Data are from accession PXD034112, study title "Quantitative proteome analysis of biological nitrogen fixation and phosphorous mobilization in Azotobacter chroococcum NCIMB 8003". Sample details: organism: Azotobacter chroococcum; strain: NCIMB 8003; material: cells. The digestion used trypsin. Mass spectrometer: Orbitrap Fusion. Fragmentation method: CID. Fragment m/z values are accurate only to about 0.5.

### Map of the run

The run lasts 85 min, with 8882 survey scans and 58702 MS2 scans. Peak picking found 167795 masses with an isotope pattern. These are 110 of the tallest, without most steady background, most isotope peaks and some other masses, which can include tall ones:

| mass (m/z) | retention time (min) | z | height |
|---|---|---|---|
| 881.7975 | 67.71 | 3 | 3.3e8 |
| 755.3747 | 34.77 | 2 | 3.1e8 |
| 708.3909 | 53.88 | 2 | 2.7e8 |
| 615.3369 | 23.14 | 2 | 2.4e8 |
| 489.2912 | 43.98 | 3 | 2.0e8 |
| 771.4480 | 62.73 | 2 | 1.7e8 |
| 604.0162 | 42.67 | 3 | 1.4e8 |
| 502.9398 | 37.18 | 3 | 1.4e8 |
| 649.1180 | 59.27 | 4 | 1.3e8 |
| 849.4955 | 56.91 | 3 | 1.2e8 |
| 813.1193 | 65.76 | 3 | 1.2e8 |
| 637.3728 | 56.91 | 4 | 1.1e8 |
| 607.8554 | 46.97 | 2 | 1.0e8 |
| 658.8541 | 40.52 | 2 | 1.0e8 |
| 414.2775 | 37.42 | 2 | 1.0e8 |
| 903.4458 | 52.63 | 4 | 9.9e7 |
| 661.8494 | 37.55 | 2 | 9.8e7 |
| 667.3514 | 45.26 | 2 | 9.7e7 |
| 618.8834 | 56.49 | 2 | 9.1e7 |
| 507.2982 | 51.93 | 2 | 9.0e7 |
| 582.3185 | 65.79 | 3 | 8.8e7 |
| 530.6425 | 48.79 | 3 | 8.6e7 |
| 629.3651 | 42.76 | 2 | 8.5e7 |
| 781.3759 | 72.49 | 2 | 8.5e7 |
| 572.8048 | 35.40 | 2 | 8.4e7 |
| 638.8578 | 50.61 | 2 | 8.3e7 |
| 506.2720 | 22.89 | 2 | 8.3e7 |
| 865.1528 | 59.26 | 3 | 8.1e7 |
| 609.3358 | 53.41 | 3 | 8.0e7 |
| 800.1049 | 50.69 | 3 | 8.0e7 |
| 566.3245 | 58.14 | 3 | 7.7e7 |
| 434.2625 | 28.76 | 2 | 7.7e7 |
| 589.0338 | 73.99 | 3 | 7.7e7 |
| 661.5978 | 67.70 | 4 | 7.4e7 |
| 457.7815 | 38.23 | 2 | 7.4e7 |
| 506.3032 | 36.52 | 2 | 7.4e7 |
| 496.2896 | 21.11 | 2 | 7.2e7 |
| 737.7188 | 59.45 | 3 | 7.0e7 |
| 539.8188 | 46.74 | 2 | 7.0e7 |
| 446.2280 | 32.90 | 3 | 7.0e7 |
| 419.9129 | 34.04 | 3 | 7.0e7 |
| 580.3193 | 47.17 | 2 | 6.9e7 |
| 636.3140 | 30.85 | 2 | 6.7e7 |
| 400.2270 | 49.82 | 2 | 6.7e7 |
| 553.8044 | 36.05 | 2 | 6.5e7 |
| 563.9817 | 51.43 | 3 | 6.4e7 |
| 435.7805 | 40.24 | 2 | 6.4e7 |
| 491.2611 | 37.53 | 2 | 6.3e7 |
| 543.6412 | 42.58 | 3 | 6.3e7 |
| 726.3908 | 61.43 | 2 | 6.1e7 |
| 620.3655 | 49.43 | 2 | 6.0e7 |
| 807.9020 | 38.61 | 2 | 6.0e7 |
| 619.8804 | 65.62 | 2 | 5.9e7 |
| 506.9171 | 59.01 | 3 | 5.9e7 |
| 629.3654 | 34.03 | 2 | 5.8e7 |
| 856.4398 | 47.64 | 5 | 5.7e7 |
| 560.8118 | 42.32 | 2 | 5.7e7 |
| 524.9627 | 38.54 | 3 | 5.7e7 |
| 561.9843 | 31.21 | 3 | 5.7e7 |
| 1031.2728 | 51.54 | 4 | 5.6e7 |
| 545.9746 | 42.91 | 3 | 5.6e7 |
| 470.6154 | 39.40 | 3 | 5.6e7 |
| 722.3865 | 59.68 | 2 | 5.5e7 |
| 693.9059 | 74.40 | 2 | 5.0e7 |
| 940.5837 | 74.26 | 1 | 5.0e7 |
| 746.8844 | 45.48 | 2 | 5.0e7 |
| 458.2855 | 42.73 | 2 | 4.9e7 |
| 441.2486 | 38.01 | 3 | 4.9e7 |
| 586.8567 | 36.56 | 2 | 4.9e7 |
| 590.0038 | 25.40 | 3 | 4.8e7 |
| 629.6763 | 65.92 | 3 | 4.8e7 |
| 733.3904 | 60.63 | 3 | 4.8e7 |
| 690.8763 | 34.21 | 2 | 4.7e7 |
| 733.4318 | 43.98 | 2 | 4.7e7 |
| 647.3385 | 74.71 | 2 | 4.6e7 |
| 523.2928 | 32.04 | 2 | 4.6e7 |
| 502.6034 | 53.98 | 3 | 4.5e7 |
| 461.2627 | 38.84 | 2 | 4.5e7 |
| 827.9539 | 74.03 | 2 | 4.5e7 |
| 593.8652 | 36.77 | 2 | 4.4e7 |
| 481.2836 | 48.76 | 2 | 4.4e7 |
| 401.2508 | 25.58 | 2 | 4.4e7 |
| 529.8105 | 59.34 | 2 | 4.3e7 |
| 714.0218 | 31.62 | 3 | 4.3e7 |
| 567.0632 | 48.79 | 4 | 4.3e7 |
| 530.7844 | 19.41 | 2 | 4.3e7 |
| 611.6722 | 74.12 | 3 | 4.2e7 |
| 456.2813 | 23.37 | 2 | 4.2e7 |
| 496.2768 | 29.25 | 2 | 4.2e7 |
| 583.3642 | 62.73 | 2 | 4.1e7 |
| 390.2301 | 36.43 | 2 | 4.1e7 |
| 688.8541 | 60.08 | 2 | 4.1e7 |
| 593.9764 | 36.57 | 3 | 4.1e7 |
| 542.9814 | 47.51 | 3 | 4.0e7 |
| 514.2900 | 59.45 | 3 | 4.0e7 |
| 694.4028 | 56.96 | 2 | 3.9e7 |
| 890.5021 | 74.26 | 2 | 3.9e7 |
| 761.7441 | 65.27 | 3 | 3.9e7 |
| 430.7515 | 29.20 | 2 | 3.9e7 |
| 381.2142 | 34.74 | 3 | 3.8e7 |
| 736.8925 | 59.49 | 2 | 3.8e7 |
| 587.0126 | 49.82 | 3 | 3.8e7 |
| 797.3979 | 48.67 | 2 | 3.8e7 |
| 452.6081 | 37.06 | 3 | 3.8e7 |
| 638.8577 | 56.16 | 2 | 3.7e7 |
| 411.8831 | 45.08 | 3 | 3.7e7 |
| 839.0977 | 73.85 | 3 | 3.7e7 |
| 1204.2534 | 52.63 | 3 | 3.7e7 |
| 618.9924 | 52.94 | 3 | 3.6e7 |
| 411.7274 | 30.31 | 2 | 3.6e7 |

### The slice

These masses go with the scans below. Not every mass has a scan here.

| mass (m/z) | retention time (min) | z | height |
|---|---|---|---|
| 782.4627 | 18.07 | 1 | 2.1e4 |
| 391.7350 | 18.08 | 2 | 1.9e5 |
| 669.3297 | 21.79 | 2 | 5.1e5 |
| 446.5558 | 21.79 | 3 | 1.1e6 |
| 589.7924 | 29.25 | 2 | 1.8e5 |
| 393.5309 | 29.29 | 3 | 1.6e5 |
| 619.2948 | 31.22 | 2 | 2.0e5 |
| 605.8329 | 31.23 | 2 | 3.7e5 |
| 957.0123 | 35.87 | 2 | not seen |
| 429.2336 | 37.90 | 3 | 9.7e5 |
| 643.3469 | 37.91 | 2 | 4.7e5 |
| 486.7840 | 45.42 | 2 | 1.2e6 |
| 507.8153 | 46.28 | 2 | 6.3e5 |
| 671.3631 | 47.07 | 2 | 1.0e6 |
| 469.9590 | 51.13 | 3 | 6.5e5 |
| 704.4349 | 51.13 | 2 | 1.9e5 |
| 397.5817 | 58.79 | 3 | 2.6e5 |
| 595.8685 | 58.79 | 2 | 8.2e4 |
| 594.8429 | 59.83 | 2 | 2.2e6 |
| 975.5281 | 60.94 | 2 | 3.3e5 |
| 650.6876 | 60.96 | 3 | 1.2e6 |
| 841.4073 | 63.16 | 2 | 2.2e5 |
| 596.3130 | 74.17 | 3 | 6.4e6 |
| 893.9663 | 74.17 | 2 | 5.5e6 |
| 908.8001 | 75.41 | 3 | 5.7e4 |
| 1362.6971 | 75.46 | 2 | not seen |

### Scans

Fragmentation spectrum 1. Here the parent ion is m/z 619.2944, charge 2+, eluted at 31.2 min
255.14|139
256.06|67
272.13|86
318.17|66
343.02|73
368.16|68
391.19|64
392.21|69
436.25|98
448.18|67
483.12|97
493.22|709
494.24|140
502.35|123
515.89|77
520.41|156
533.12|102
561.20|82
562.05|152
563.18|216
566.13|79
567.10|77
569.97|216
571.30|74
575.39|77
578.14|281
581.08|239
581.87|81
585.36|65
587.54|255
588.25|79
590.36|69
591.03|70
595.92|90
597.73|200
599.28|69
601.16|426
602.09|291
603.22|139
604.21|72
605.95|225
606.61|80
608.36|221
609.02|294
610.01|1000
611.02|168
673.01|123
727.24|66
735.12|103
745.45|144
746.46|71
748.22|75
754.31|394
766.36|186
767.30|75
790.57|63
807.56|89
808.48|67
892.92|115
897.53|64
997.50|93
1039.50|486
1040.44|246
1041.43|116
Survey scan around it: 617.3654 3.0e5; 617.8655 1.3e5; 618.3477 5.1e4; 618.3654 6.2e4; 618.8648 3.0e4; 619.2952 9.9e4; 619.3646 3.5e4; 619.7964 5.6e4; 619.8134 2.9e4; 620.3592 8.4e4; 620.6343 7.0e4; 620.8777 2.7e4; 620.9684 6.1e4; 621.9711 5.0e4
Rank 1: VVGSEC[Carbamidomethyl]IGC[Carbamidomethyl]TR [0.98]
Explained peaks: 436.25 [y3] | 448.18 [y7^2] | 493.22 [y4] | 494.24 [y4 isotope] | 520.41 [y9^2] | 569.97 [y10^2] | 588.25 [y5-18] | 610.01 [precursor-18^2] | 745.45 [b7] | 746.46 [b7 isotope] | 766.36 [y6] | 767.30 [y6 isotope] | 1039.50 [y9] | 1040.44 [y9 isotope]

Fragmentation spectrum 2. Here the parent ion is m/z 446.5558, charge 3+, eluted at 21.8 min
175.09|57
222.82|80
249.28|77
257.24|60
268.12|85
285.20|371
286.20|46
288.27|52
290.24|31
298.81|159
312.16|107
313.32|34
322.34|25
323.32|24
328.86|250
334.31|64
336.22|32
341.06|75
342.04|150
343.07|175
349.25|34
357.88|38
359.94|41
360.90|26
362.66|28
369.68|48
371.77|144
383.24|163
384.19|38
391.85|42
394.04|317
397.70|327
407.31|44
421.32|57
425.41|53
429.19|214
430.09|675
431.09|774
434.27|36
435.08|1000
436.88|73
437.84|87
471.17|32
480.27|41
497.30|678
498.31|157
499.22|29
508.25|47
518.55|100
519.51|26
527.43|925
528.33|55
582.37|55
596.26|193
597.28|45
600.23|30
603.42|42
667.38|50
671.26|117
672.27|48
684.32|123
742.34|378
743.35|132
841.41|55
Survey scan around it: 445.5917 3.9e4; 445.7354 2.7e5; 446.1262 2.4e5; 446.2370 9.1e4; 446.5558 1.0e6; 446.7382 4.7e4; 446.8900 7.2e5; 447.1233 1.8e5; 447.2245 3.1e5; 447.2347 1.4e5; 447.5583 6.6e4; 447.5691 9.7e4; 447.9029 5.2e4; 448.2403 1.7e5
Rank 1: FHGEEAAVNAHR [0.99]
Explained peaks: 175.09 [y1] | 257.24 [a2] | 268.12 [b2-17] | 285.20 [b2] | 298.81 [y5^2] | 312.16 [y2] | 334.31 [y6^2] | 336.22 [b6^2] | 342.04 [b3] | 369.68 [y7^2] | 371.77 [b7^2] | 383.24 [y3] | 384.19 [y3 isotope] | 397.70 [y11^3] | 421.32 [b8^2] | 434.27 [y8^2] | 471.17 [b4] | 480.27 [y4-17] | 497.30 [y4] | 498.31 [y4 isotope] | 527.43 [y10^2] | 596.26 [y5 or y11^2] | 600.23 [b5] | 667.38 [y6] | 671.26 [b6] | 672.27 [b6 isotope] | 742.34 [b7] | 743.35 [b7 isotope] | 841.41 [b8]

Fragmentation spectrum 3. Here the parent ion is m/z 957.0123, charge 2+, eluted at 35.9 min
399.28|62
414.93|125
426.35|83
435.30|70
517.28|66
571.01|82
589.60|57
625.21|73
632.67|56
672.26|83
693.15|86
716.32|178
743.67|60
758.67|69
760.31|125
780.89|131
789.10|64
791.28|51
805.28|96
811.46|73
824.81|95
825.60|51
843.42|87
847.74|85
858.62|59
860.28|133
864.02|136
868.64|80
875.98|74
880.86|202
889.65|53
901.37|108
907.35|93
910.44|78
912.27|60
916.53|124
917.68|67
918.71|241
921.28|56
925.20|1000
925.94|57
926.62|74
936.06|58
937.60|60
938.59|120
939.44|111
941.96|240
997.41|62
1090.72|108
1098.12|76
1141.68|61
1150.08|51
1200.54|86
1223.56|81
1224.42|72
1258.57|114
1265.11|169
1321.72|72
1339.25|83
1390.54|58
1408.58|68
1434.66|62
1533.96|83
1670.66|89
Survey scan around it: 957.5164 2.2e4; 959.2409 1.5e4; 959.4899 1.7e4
Rank 1: IIAETGAGM[Oxidation]HGVATATVAAR [0.90]
Explained peaks: 517.28 [y5] | 672.26 [y7-17] | 693.15 [y15^2] | 760.31 [y8] | 860.28 [b9] | 916.53 [y10] | 917.68 [y10 isotope] | 997.41 [b10] | 1200.54 [y12]

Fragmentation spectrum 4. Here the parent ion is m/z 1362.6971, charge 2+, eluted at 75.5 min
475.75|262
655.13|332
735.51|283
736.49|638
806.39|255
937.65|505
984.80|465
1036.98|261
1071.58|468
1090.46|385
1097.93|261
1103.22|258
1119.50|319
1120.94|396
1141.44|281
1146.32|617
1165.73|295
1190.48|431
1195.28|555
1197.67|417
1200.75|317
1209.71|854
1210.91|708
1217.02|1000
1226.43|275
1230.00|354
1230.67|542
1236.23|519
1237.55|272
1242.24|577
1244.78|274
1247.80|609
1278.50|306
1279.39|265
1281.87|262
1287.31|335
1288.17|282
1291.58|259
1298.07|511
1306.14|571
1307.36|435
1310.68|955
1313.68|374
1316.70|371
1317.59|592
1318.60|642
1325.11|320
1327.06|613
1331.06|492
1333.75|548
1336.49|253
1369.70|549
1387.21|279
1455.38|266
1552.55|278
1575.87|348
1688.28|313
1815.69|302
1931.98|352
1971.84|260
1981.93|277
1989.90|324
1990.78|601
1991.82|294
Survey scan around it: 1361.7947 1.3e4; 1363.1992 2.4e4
Rank 1: IEQLYPFPEEELAEVMAPYTNLK [0.90]
Explained peaks: 735.51 [y6] | 806.39 [y7] | 937.65 [y8] | 1120.94 [y19^2] | 1165.73 [y10] | 1306.14 [y22^2] | 1971.84 [b17-18] | 1989.90 [b17]

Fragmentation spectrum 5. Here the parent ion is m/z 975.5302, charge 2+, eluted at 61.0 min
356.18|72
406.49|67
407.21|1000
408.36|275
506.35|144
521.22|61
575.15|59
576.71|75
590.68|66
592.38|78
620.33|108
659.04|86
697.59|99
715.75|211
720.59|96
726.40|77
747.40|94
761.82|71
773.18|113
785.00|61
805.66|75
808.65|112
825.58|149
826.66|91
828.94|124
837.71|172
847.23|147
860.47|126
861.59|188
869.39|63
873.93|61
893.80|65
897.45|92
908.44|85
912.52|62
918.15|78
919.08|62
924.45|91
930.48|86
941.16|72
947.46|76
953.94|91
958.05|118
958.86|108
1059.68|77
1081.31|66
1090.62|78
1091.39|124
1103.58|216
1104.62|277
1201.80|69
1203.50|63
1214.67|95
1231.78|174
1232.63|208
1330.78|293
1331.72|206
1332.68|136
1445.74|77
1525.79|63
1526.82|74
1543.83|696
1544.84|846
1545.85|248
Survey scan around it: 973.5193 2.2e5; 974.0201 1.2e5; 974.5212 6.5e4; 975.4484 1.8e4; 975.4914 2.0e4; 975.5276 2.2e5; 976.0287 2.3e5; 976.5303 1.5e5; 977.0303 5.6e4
Rank 1: FEEDVVQKDIQLVPYK [0.99]
Explained peaks: 407.21 [y3] | 408.36 [y3 isotope] | 506.35 [y4] | 521.22 [b4] | 592.38 [a5] | 620.33 [b5] | 715.75 [y12^2] | 747.40 [y6] | 773.18 [y13^2] | 837.71 [y14^2] | 847.23 [b7] | 860.47 [y7] | 947.46 [a8] | 1090.62 [b9] | 1103.58 [y9] | 1203.50 [b10] | 1214.67 [y10-17] | 1231.78 [y10] | 1330.78 [y11] | 1525.79 [b13-18] | 1543.83 [b13] | 1544.84 [y13] | 1545.85 [y13 isotope]

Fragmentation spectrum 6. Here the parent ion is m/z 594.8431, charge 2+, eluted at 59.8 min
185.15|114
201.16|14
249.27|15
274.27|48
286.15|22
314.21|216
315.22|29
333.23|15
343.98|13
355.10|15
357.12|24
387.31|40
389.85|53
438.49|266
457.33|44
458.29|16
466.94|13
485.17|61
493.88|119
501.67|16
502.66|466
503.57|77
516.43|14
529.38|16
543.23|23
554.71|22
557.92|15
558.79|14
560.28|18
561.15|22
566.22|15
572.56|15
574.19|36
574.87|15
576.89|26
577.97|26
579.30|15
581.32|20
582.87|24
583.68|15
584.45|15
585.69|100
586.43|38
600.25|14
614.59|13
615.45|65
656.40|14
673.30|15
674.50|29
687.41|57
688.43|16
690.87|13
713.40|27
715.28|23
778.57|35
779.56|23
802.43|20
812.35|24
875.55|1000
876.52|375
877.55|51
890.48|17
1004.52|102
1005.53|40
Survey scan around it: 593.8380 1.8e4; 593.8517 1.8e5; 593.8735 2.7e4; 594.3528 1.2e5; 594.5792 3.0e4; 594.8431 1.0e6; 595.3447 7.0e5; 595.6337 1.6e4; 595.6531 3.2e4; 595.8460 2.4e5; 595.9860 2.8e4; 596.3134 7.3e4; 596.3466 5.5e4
Rank 1: LAEPYIDIVR [0.99]
Explained peaks: 185.15 [b2] | 274.27 [y2] | 286.15 [a3] | 314.21 [b3] | 387.31 [y3] | 389.85 [y6^2] | 438.49 [y7^2] | 493.88 [y8-18^2] | 502.66 [y8^2] | 574.19 [b5] | 585.69 [precursor-18^2] | 615.45 [y5] | 687.41 [b6] | 688.43 [b6 isotope] | 778.57 [y6] | 875.55 [y7] | 876.52 [y7 isotope] | 1004.52 [y8] | 1005.53 [y8 isotope]

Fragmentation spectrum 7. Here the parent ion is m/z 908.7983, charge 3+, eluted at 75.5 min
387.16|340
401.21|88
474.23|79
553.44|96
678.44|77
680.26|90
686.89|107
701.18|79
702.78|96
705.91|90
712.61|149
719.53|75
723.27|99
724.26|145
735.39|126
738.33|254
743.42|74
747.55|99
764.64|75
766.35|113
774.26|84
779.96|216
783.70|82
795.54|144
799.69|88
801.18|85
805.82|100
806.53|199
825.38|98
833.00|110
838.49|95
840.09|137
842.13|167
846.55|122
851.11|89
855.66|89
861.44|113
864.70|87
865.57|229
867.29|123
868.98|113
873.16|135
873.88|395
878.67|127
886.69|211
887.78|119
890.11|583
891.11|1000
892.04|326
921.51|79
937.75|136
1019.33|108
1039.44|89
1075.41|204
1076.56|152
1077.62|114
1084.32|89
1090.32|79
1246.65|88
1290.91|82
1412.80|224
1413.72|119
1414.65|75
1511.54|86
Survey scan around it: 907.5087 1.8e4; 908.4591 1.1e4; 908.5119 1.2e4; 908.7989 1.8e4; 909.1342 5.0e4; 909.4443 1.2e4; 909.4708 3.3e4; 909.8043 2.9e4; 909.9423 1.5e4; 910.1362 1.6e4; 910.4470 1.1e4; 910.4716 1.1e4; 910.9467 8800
Same neutral mass as scan 4, at another charge and at about the same time. Shared peaks include that scan's y6, y7 and y8.
Rank 1: IEQLYPFPEEELAEVMAPYTNLK [0.90]
Explained peaks: 735.39 [y6] | 806.53 [y7] | 868.98 [y15^2] | 937.75 [y8] | 1039.44 [y18^2] | 1246.65 [b10]

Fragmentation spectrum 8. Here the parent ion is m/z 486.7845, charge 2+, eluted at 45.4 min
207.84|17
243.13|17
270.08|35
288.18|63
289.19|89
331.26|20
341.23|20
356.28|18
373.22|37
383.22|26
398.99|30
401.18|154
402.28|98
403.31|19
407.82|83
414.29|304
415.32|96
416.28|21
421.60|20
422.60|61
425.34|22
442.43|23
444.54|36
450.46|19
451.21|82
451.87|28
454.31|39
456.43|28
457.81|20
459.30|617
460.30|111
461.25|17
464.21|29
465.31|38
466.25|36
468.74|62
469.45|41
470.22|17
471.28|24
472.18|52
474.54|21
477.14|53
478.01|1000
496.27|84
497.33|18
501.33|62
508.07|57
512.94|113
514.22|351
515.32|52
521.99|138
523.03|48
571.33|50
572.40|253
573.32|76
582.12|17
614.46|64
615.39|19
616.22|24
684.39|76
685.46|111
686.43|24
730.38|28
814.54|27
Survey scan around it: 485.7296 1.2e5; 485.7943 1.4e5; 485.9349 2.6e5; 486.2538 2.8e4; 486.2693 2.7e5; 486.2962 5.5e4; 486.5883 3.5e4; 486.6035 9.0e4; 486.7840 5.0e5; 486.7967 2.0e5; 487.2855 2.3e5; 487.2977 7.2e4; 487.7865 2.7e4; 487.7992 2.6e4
Rank 1: ASELLGLNR [0.99]
Explained peaks: 270.08 [b3-18] | 288.18 [b3] | 289.19 [y2] | 373.22 [a4] | 383.22 [b4-18] | 401.18 [b4] | 402.28 [y3] | 403.31 [y3 isotope] | 407.82 [y7^2] | 451.21 [y8^2] | 459.30 [y4] | 460.30 [y4 isotope] | 478.01 [precursor-18^2] | 496.27 [b5-18] | 497.33 [b5-18 isotope] | 514.22 [b5] | 515.32 [b5 isotope] | 571.33 [b6] | 572.40 [y5] | 573.32 [y5 isotope] | 684.39 [b7] | 685.46 [y6] | 686.43 [y6 isotope] | 814.54 [y7]

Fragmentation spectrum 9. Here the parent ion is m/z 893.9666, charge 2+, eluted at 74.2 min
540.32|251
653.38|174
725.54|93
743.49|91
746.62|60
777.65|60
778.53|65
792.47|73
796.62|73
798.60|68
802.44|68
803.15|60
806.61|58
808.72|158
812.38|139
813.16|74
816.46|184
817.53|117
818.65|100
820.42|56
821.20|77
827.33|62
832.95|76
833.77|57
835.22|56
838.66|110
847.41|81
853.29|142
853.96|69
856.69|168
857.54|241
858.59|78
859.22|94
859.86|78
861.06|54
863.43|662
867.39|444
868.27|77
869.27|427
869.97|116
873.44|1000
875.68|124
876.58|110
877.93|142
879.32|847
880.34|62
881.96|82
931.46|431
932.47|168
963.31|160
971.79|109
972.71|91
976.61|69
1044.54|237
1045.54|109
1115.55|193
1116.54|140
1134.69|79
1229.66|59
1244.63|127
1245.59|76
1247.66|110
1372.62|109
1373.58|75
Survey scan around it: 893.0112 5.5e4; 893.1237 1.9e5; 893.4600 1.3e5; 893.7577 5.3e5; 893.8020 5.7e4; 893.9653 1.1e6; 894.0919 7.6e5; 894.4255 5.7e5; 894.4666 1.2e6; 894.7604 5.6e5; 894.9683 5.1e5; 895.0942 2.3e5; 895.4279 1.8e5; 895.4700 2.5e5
Rank 1: ITTVQEAIDYINAHAQ [0.99]
Explained peaks: 540.32 [y5] | 653.38 [y6] | 725.54 [b7-18] | 743.49 [b7] | 816.46 [y7] | 817.53 [y7 isotope] | 931.46 [y8] | 932.47 [y8 isotope] | 1044.54 [y9] | 1045.54 [y9 isotope] | 1115.55 [y10] | 1134.69 [b10] | 1229.66 [b11-18] | 1244.63 [y11] | 1245.59 [y11 isotope] | 1247.66 [b11] | 1372.62 [y12] | 1373.58 [y12 isotope]

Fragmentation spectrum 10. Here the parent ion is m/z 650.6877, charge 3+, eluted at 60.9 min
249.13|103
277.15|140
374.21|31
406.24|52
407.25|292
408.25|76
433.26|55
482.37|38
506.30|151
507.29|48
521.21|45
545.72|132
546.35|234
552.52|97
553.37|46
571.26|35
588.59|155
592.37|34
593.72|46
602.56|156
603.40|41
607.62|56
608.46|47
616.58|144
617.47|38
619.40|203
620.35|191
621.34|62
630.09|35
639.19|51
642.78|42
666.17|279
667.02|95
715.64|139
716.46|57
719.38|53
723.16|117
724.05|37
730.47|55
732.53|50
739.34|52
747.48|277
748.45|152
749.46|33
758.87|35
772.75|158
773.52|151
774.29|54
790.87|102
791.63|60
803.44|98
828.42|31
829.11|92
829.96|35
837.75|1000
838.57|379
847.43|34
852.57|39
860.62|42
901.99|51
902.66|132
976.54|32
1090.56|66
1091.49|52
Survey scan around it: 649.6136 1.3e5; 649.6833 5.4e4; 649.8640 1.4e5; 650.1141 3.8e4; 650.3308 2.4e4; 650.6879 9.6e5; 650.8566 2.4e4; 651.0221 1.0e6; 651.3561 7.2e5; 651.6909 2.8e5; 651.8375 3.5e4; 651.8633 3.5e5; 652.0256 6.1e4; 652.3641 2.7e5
The same neutral mass as scan 5, at another charge and at about the same time. Shared peaks include scan 5's b7, b9, y3, y4, y6, y7, y12^2 and y14^2.
Rank 1: FEEDVVQKDIQLVPYK [0.99]
Explained peaks: 249.13 [a2] | 277.15 [b2] | 374.21 [y6^2] | 406.24 [b3] | 407.25 [y3] | 408.25 [y3 isotope] | 506.30 [y4] | 507.29 [y4 isotope] | 521.21 [b4] | 545.72 [b9^2] | 552.52 [y9^2] | 602.56 [b10^2] | 616.58 [y10^2] | 619.40 [y5] | 666.17 [y11^2 or b11^2] | 715.64 [y12^2] | 719.38 [b6] | 723.16 [b12^2] | 730.47 [y6-17] | 747.48 [y6] | 748.45 [y6 isotope] | 772.75 [b13^2 or y13^2] | 837.75 [y14^2] | 847.43 [b7] | 860.62 [y7] | 901.99 [y15^2] | 902.66 [b15^2] | 1090.56 [b9] | 1091.49 [b9 isotope]

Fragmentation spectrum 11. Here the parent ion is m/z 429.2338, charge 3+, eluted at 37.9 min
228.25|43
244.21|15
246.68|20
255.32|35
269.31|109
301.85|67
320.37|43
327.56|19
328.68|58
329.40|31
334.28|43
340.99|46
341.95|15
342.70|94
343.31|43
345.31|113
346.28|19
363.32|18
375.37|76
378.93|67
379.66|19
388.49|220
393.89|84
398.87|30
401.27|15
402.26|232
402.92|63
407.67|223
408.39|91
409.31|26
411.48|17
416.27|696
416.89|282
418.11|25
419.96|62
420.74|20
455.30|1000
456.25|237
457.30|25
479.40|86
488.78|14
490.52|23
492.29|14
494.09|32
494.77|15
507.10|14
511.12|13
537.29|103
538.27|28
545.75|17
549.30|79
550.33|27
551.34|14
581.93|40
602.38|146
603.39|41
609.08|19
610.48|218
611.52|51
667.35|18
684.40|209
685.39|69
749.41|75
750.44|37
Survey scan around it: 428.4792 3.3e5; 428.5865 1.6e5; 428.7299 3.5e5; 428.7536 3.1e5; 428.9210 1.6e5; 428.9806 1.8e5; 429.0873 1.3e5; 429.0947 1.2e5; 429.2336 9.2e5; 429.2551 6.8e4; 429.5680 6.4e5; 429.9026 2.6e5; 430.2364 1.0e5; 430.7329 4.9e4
Rank 1: VHTAQFFPNPK [0.99]
Explained peaks: 269.31 [b5^2] | 301.85 [y5^2] | 342.70 [b6^2] | 375.37 [y6^2] | 416.27 [b7^2] | 455.30 [y4] | 456.25 [y4 isotope] | 537.29 [b5] | 538.27 [b5 isotope] | 602.38 [y5] | 603.39 [y5 isotope] | 684.40 [b6] | 685.39 [b6 isotope] | 749.41 [y6] | 750.44 [y6 isotope]

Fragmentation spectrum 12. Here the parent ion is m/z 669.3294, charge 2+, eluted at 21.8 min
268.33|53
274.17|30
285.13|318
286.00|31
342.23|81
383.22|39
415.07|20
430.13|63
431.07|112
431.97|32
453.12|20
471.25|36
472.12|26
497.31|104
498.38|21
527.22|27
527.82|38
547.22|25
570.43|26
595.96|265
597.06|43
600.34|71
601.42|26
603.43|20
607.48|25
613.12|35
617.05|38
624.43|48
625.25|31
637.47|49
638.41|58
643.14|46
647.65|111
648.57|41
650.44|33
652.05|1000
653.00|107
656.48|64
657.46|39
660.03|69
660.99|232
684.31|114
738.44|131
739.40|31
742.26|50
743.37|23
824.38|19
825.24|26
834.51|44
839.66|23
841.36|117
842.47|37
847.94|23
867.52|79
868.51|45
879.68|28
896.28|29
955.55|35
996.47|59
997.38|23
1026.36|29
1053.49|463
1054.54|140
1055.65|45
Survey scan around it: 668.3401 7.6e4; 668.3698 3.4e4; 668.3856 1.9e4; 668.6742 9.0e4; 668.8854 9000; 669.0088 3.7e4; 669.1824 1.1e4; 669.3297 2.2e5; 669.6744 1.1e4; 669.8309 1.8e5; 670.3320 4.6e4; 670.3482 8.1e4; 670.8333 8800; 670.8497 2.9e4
Same neutral mass as scan 2, in a different charge state and at about the same time. Shared peaks include that scan's b3, b4, b5, b7, b8, y3, y4 and y10^2.
Rank 1: FHGEEAAVNAHR [0.99]
Explained peaks: 285.13 [b2] | 342.23 [b3] | 383.22 [y3] | 453.12 [b4-18] | 471.25 [b4] | 497.31 [y4] | 498.38 [y4 isotope] | 527.22 [y10^2] | 595.96 [y11^2] | 600.34 [b5] | 601.42 [b5 isotope] | 738.44 [y7] | 739.40 [y7 isotope] | 742.26 [b7] | 743.37 [b7 isotope] | 824.38 [b8-17] | 841.36 [b8] | 842.47 [b8 isotope] | 867.52 [y8] | 868.51 [y8 isotope] | 955.55 [b9] | 996.47 [y9] | 997.38 [y9 isotope] | 1026.36 [b10] | 1053.49 [y10] | 1054.54 [y10 isotope]

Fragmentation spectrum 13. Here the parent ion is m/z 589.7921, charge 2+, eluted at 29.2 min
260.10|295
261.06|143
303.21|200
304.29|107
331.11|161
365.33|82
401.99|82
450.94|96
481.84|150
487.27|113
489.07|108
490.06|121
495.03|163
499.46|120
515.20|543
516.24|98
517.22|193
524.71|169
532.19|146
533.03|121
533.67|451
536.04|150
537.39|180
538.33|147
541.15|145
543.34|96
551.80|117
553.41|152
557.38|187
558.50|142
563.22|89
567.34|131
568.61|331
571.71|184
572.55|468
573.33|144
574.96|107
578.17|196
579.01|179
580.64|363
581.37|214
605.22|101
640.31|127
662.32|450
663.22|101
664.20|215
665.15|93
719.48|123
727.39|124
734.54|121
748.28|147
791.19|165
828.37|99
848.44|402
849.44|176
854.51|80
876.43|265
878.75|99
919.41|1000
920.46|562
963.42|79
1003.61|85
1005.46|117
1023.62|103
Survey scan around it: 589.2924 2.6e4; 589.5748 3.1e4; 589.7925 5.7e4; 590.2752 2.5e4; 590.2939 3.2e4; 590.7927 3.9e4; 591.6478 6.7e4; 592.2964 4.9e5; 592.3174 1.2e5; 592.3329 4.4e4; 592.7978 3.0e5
Rank 1: MKAGEFPDGAR [0.99]
Explained peaks: 260.10 [b2] | 303.21 [a3 or y3] | 331.11 [b3] | 515.20 [y5] | 516.24 [y5 isotope] | 517.22 [b5] | 580.64 [precursor-18^2] | 662.32 [y6] | 663.22 [y6 isotope] | 664.20 [b6] | 665.15 [b6 isotope] | 848.44 [y8] | 849.44 [y8 isotope] | 876.43 [b8] | 919.41 [y9] | 920.46 [y9 isotope]

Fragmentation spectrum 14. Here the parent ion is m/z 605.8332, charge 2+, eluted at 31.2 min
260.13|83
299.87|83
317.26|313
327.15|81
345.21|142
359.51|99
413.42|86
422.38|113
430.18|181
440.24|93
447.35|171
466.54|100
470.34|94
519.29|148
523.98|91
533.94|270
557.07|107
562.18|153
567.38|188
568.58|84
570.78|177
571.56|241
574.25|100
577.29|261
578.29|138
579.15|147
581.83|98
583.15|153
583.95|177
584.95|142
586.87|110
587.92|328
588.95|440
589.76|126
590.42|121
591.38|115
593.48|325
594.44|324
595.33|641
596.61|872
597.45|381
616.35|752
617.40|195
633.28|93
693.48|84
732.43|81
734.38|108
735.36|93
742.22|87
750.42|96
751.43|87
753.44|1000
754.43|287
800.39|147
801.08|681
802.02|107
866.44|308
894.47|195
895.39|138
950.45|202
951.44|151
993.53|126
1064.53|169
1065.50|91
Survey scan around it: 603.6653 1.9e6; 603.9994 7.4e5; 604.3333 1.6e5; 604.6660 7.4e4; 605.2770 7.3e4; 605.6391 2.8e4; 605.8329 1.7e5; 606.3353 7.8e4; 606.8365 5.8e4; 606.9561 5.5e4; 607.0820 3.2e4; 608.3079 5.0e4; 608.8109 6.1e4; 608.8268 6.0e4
Rank 1: GSSLLHPSDVAK [0.70]; GSSLIHPSDVAK [0.25]
These differ only by I and L, which have the same mass.
Explained peaks, taking the likeliest candidate: 317.26 [y3] | 327.15 [b4-18] | 345.21 [b4] | 440.24 [b5-18] | 519.29 [y5] | 533.94 [y10^2] | 567.38 [a6] | 577.29 [b6-18 or y11^2] | 595.33 [b6] | 596.61 [precursor-18^2] | 616.35 [y6] | 617.40 [y6 isotope] | 753.44 [y7] | 754.43 [y7 isotope] | 866.44 [y8] | 894.47 [b9] | 895.39 [b9 isotope] | 993.53 [b10] | 1064.53 [b11] | 1065.50 [b11 isotope]

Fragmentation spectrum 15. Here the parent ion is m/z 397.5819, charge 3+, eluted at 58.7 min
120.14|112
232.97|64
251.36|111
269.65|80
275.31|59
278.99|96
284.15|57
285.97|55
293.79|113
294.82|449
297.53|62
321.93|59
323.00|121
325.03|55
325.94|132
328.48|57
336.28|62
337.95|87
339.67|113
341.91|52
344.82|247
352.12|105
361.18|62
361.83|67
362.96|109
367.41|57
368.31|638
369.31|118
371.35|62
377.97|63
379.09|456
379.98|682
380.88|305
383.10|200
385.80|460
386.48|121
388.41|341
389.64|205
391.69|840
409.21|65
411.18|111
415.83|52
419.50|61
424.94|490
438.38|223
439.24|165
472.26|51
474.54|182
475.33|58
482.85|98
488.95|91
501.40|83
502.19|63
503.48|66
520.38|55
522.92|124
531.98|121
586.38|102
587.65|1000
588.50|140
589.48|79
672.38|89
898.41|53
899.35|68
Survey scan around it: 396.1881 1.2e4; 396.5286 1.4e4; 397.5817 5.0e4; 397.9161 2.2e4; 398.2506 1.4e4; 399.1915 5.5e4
Rank 1: QDVIFSLLKK [0.99]
Explained peaks: 120.14 [Imm-F] | 251.36 [y4^2] | 275.31 [y2] | 294.82 [y5^2] | 368.31 [y6^2] | 371.35 [y3-17] | 388.41 [y3] | 391.69 [precursor-18^3] | 424.94 [y7^2] | 438.38 [b4-18] | 474.54 [y8^2] | 501.40 [y4] | 522.92 [b9^2 or y9-18^2] | 531.98 [y9^2] | 672.38 [b6-18]

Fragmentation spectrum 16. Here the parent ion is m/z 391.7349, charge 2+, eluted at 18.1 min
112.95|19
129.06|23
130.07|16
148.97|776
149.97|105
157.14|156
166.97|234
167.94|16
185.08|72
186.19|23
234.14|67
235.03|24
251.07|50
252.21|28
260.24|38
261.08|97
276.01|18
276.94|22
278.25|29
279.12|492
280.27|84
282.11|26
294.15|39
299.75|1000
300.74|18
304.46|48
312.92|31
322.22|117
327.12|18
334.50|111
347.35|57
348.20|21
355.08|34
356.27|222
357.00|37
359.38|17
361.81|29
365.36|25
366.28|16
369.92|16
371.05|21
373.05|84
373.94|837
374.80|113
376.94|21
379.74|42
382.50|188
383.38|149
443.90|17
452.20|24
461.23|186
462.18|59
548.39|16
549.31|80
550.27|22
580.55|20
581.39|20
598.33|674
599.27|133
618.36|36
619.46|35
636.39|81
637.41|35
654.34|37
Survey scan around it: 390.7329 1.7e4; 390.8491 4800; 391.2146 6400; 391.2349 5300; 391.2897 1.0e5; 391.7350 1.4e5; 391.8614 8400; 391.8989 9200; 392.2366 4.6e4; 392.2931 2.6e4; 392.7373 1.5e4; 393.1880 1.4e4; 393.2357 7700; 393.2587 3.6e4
Rank 1: ALHNLSK [0.99]
Explained peaks: 129.06 [y1-18] | 157.14 [a2] | 166.97 [b2-18] | 185.08 [b2] | 234.14 [y2] | 294.15 [a3] | 299.75 [y5^2] | 322.22 [b3] | 356.27 [y6^2] | 461.23 [y4] | 462.18 [y4 isotope] | 549.31 [b5] | 550.27 [b5 isotope] | 598.33 [y5] | 599.27 [y5 isotope] | 618.36 [b6-18] | 636.39 [b6] | 637.41 [b6 isotope]

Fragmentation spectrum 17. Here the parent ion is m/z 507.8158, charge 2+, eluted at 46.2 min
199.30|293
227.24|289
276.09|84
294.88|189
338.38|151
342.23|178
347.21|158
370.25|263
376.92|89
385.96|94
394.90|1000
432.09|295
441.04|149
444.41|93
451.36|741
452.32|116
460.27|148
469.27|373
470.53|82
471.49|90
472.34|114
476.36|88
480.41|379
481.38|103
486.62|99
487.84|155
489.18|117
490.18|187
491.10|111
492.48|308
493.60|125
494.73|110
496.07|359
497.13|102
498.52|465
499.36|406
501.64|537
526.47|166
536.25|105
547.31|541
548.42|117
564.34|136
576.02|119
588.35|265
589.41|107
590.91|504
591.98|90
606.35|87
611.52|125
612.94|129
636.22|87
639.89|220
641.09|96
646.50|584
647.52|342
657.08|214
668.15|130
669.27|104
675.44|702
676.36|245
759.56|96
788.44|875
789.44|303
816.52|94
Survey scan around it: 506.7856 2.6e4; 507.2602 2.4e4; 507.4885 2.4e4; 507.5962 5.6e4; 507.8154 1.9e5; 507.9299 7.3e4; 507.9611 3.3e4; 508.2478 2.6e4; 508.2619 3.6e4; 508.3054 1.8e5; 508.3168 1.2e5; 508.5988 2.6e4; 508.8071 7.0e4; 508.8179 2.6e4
Rank 1: LLLSHYLR [0.90]
Explained peaks: 199.30 [a2] | 227.24 [b2] | 294.88 [y4^2] | 338.38 [y5^2] | 394.90 [y6^2] | 451.36 [y3] | 452.32 [y3 isotope] | 498.52 [precursor-18^2] | 564.34 [b5] | 588.35 [y4] | 589.41 [y4 isotope] | 675.44 [y5] | 676.36 [y5 isotope] | 788.44 [y6] | 789.44 [y6 isotope]

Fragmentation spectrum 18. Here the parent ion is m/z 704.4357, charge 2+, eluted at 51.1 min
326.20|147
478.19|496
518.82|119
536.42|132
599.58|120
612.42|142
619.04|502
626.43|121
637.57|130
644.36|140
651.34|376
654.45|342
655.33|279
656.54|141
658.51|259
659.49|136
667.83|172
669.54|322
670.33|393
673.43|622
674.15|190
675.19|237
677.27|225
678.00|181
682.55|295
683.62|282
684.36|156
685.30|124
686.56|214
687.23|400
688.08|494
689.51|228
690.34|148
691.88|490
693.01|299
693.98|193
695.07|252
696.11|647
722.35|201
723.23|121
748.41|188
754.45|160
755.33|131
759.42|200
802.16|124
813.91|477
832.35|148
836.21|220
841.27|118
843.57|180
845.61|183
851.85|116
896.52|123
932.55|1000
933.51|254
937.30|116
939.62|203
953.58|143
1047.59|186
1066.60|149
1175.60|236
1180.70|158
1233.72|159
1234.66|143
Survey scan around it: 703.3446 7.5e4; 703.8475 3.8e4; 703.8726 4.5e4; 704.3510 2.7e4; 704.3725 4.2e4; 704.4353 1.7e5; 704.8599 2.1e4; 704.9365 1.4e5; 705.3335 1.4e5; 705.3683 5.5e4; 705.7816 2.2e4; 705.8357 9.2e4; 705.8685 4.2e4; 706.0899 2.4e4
Rank 1: ARDLGLQPLAVVR [0.90]
Explained peaks: 326.20 [b3-17] | 626.43 [b6] | 654.45 [y6] | 754.45 [b7] | 1180.70 [y11] | 1233.72 [b12] | 1234.66 [b12 isotope]

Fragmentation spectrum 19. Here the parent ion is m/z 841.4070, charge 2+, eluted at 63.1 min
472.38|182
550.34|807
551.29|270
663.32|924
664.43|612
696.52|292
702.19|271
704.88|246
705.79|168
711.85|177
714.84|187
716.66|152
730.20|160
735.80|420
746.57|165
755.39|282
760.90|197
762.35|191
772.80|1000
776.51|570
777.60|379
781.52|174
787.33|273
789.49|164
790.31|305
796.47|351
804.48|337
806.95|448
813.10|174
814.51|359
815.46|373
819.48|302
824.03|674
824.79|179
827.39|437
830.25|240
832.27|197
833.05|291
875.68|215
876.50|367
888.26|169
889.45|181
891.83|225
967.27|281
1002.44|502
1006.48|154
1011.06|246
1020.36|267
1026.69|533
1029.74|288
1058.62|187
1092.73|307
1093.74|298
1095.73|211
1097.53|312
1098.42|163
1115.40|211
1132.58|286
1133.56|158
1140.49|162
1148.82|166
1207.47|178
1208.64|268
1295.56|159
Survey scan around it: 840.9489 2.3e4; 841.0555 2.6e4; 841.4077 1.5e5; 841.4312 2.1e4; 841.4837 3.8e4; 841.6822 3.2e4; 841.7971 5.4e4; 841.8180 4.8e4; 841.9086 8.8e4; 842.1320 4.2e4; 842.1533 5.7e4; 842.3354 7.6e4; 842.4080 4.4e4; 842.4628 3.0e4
Rank 1: DGTNSDGC[Carbamidomethyl]VIINFAAK [0.99]
Explained peaks: 550.34 [y5] | 551.29 [y5 isotope] | 663.32 [y6] | 704.88 [y13^2] | 755.39 [y14^2] | 776.51 [y7] | 875.68 [y8] | 888.26 [b9-18] | 1092.73 [y10] | 1132.58 [b11] | 1133.56 [b11 isotope] | 1207.47 [y11]

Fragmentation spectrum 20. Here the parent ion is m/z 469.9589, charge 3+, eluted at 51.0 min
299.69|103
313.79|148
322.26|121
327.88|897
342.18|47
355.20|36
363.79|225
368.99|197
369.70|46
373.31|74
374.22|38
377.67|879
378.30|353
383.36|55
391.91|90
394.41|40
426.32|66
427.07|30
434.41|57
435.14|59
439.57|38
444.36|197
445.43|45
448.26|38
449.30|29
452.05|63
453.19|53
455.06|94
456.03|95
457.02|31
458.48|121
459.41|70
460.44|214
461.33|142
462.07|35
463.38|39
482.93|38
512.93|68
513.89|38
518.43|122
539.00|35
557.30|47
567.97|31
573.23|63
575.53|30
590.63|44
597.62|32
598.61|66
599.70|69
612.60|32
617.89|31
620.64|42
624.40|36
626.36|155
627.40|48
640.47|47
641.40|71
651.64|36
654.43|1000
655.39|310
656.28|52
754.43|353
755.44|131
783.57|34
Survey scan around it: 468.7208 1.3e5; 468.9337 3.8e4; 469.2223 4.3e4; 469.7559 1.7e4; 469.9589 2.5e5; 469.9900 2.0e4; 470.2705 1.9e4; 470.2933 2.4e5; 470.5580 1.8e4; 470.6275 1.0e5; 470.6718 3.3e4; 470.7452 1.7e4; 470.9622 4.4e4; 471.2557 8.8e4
The same neutral mass as scan 18, at another charge and at about the same time. Recurring here: scan 18's b6, b7 and y6.
Rank 1: ARDLGLQPLAVVR [0.99]
Explained peaks: 313.79 [b6^2] | 327.88 [y6^2] | 373.31 [y3] | 377.67 [b7^2] | 391.91 [y7^2] | 444.36 [y4] | 445.43 [y4 isotope] | 448.26 [y8^2] | 518.43 [b10^2] | 557.30 [y5] | 626.36 [b6] | 627.40 [b6 isotope] | 654.43 [y6] | 655.39 [y6 isotope] | 754.43 [b7] | 755.44 [b7 isotope]

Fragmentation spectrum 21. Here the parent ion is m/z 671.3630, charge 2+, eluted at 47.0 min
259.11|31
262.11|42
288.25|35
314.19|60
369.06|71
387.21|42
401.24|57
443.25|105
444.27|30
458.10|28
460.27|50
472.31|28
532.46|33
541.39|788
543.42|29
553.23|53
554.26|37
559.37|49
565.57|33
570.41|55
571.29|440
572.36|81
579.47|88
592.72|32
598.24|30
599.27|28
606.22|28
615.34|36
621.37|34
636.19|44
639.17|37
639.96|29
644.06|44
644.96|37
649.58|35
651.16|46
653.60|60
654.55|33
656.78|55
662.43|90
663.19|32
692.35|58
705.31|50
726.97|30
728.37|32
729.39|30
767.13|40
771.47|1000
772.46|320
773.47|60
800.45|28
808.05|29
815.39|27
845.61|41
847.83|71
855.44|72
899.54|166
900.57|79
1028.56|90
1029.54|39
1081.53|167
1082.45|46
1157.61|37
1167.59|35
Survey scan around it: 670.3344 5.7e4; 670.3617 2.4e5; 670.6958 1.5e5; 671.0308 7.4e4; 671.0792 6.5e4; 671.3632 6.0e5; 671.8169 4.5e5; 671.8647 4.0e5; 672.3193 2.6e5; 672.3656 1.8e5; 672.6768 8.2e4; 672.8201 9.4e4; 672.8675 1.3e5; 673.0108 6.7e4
Rank 1: ALEEQPDSAILR [0.99]
Explained peaks: 288.25 [y2] | 314.19 [b3] | 401.24 [y3] | 443.25 [b4] | 444.27 [b4 isotope] | 472.31 [y4] | 541.39 [y5-18] | 553.23 [b5-18] | 559.37 [y5] | 571.29 [b5] | 572.36 [b5 isotope] | 579.47 [y10^2] | 662.43 [precursor-18^2] | 771.47 [y7] | 772.46 [y7 isotope] | 899.54 [y8] | 900.57 [y8 isotope] | 1028.56 [y9] | 1029.54 [y9 isotope] | 1157.61 [y10] | 1167.59 [b11]

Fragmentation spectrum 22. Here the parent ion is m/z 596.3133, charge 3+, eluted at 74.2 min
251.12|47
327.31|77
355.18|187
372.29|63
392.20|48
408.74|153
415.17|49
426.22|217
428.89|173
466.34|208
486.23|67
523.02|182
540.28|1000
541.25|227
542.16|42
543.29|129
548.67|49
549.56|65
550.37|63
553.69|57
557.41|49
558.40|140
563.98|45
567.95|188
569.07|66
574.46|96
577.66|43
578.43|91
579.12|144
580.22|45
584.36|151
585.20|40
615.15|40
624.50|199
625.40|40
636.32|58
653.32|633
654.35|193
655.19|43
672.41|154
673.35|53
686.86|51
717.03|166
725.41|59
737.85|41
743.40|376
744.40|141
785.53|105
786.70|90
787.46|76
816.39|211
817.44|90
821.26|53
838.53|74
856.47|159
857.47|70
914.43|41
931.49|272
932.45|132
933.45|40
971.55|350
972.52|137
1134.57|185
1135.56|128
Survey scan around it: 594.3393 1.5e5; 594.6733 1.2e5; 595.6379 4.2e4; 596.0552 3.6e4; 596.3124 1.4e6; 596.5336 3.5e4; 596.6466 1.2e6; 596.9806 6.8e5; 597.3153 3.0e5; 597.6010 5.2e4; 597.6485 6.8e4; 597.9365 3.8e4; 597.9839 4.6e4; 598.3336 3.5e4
The same neutral mass as scan 9, in a different charge state and at about the same time. Shared peaks include scan 9's b7, b10, y5, y6, y7 and y8.
Rank 1: ITTVQEAIDYINAHAQ [0.99]
Explained peaks: 327.31 [y6^2] | 355.18 [y3] | 408.74 [y7^2] | 415.17 [b4] | 426.22 [y4] | 428.89 [b8^2] | 466.34 [y8^2] | 486.23 [b9^2] | 523.02 [y9^2] | 540.28 [y5] | 541.25 [y5 isotope] | 543.29 [b5] | 558.40 [y10^2] | 567.95 [b10^2] | 624.50 [b11^2] | 636.32 [y6-17] | 653.32 [y6] | 672.41 [b6] | 673.35 [b6 isotope] | 686.86 [y12^2] | 717.03 [b13^2] | 725.41 [b7-18] | 743.40 [b7] | 744.40 [b7 isotope] | 785.53 [b14^2] | 816.39 [y7] | 817.44 [y7 isotope] | 838.53 [b8-18] | 856.47 [b8] | 857.47 [b8 isotope] | 914.43 [y8-17] | 931.49 [y8] | 932.45 [y8 isotope] | 971.55 [b9] | 972.52 [b9 isotope] | 1134.57 [b10] | 1135.56 [b10 isotope]

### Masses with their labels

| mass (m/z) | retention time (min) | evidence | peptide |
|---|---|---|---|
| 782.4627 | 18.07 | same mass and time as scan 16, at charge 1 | ALHNLSK |
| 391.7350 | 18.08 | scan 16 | ALHNLSK |
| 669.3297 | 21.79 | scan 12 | FHGEEAAVNAHR |
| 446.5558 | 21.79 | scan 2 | FHGEEAAVNAHR |
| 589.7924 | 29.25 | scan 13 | MKAGEFPDGAR |
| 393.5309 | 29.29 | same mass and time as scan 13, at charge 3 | MKAGEFPDGAR |
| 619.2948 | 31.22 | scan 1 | VVGSEC[Carbamidomethyl]IGC[Carbamidomethyl]TR |
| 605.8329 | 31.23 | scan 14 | GSSLLHPSDVAK (I or L uncertain) |
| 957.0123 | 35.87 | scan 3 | IIAETGAGM[Oxidation]HGVATATVAAR |
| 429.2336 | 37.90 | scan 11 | VHTAQFFPNPK |
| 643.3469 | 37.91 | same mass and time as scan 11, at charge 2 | VHTAQFFPNPK |
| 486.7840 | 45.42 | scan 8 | ASELLGLNR |
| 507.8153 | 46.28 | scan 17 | LLLSHYLR |
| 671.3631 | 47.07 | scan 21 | ALEEQPDSAILR |
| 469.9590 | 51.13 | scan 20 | ARDLGLQPLAVVR |
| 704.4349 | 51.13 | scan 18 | ARDLGLQPLAVVR |
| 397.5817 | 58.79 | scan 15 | QDVIFSLLKK |
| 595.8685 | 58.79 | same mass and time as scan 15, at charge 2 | QDVIFSLLKK |
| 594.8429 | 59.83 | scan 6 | LAEPYIDIVR |
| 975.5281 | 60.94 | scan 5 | FEEDVVQKDIQLVPYK |
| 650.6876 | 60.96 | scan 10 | FEEDVVQKDIQLVPYK |
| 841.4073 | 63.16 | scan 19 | DGTNSDGC[Carbamidomethyl]VIINFAAK |
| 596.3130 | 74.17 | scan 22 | ITTVQEAIDYINAHAQ |
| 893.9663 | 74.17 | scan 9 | ITTVQEAIDYINAHAQ |
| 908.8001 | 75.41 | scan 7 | IEQLYPFPEEELAEVMAPYTNLK |
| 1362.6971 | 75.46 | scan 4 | IEQLYPFPEEELAEVMAPYTNLK |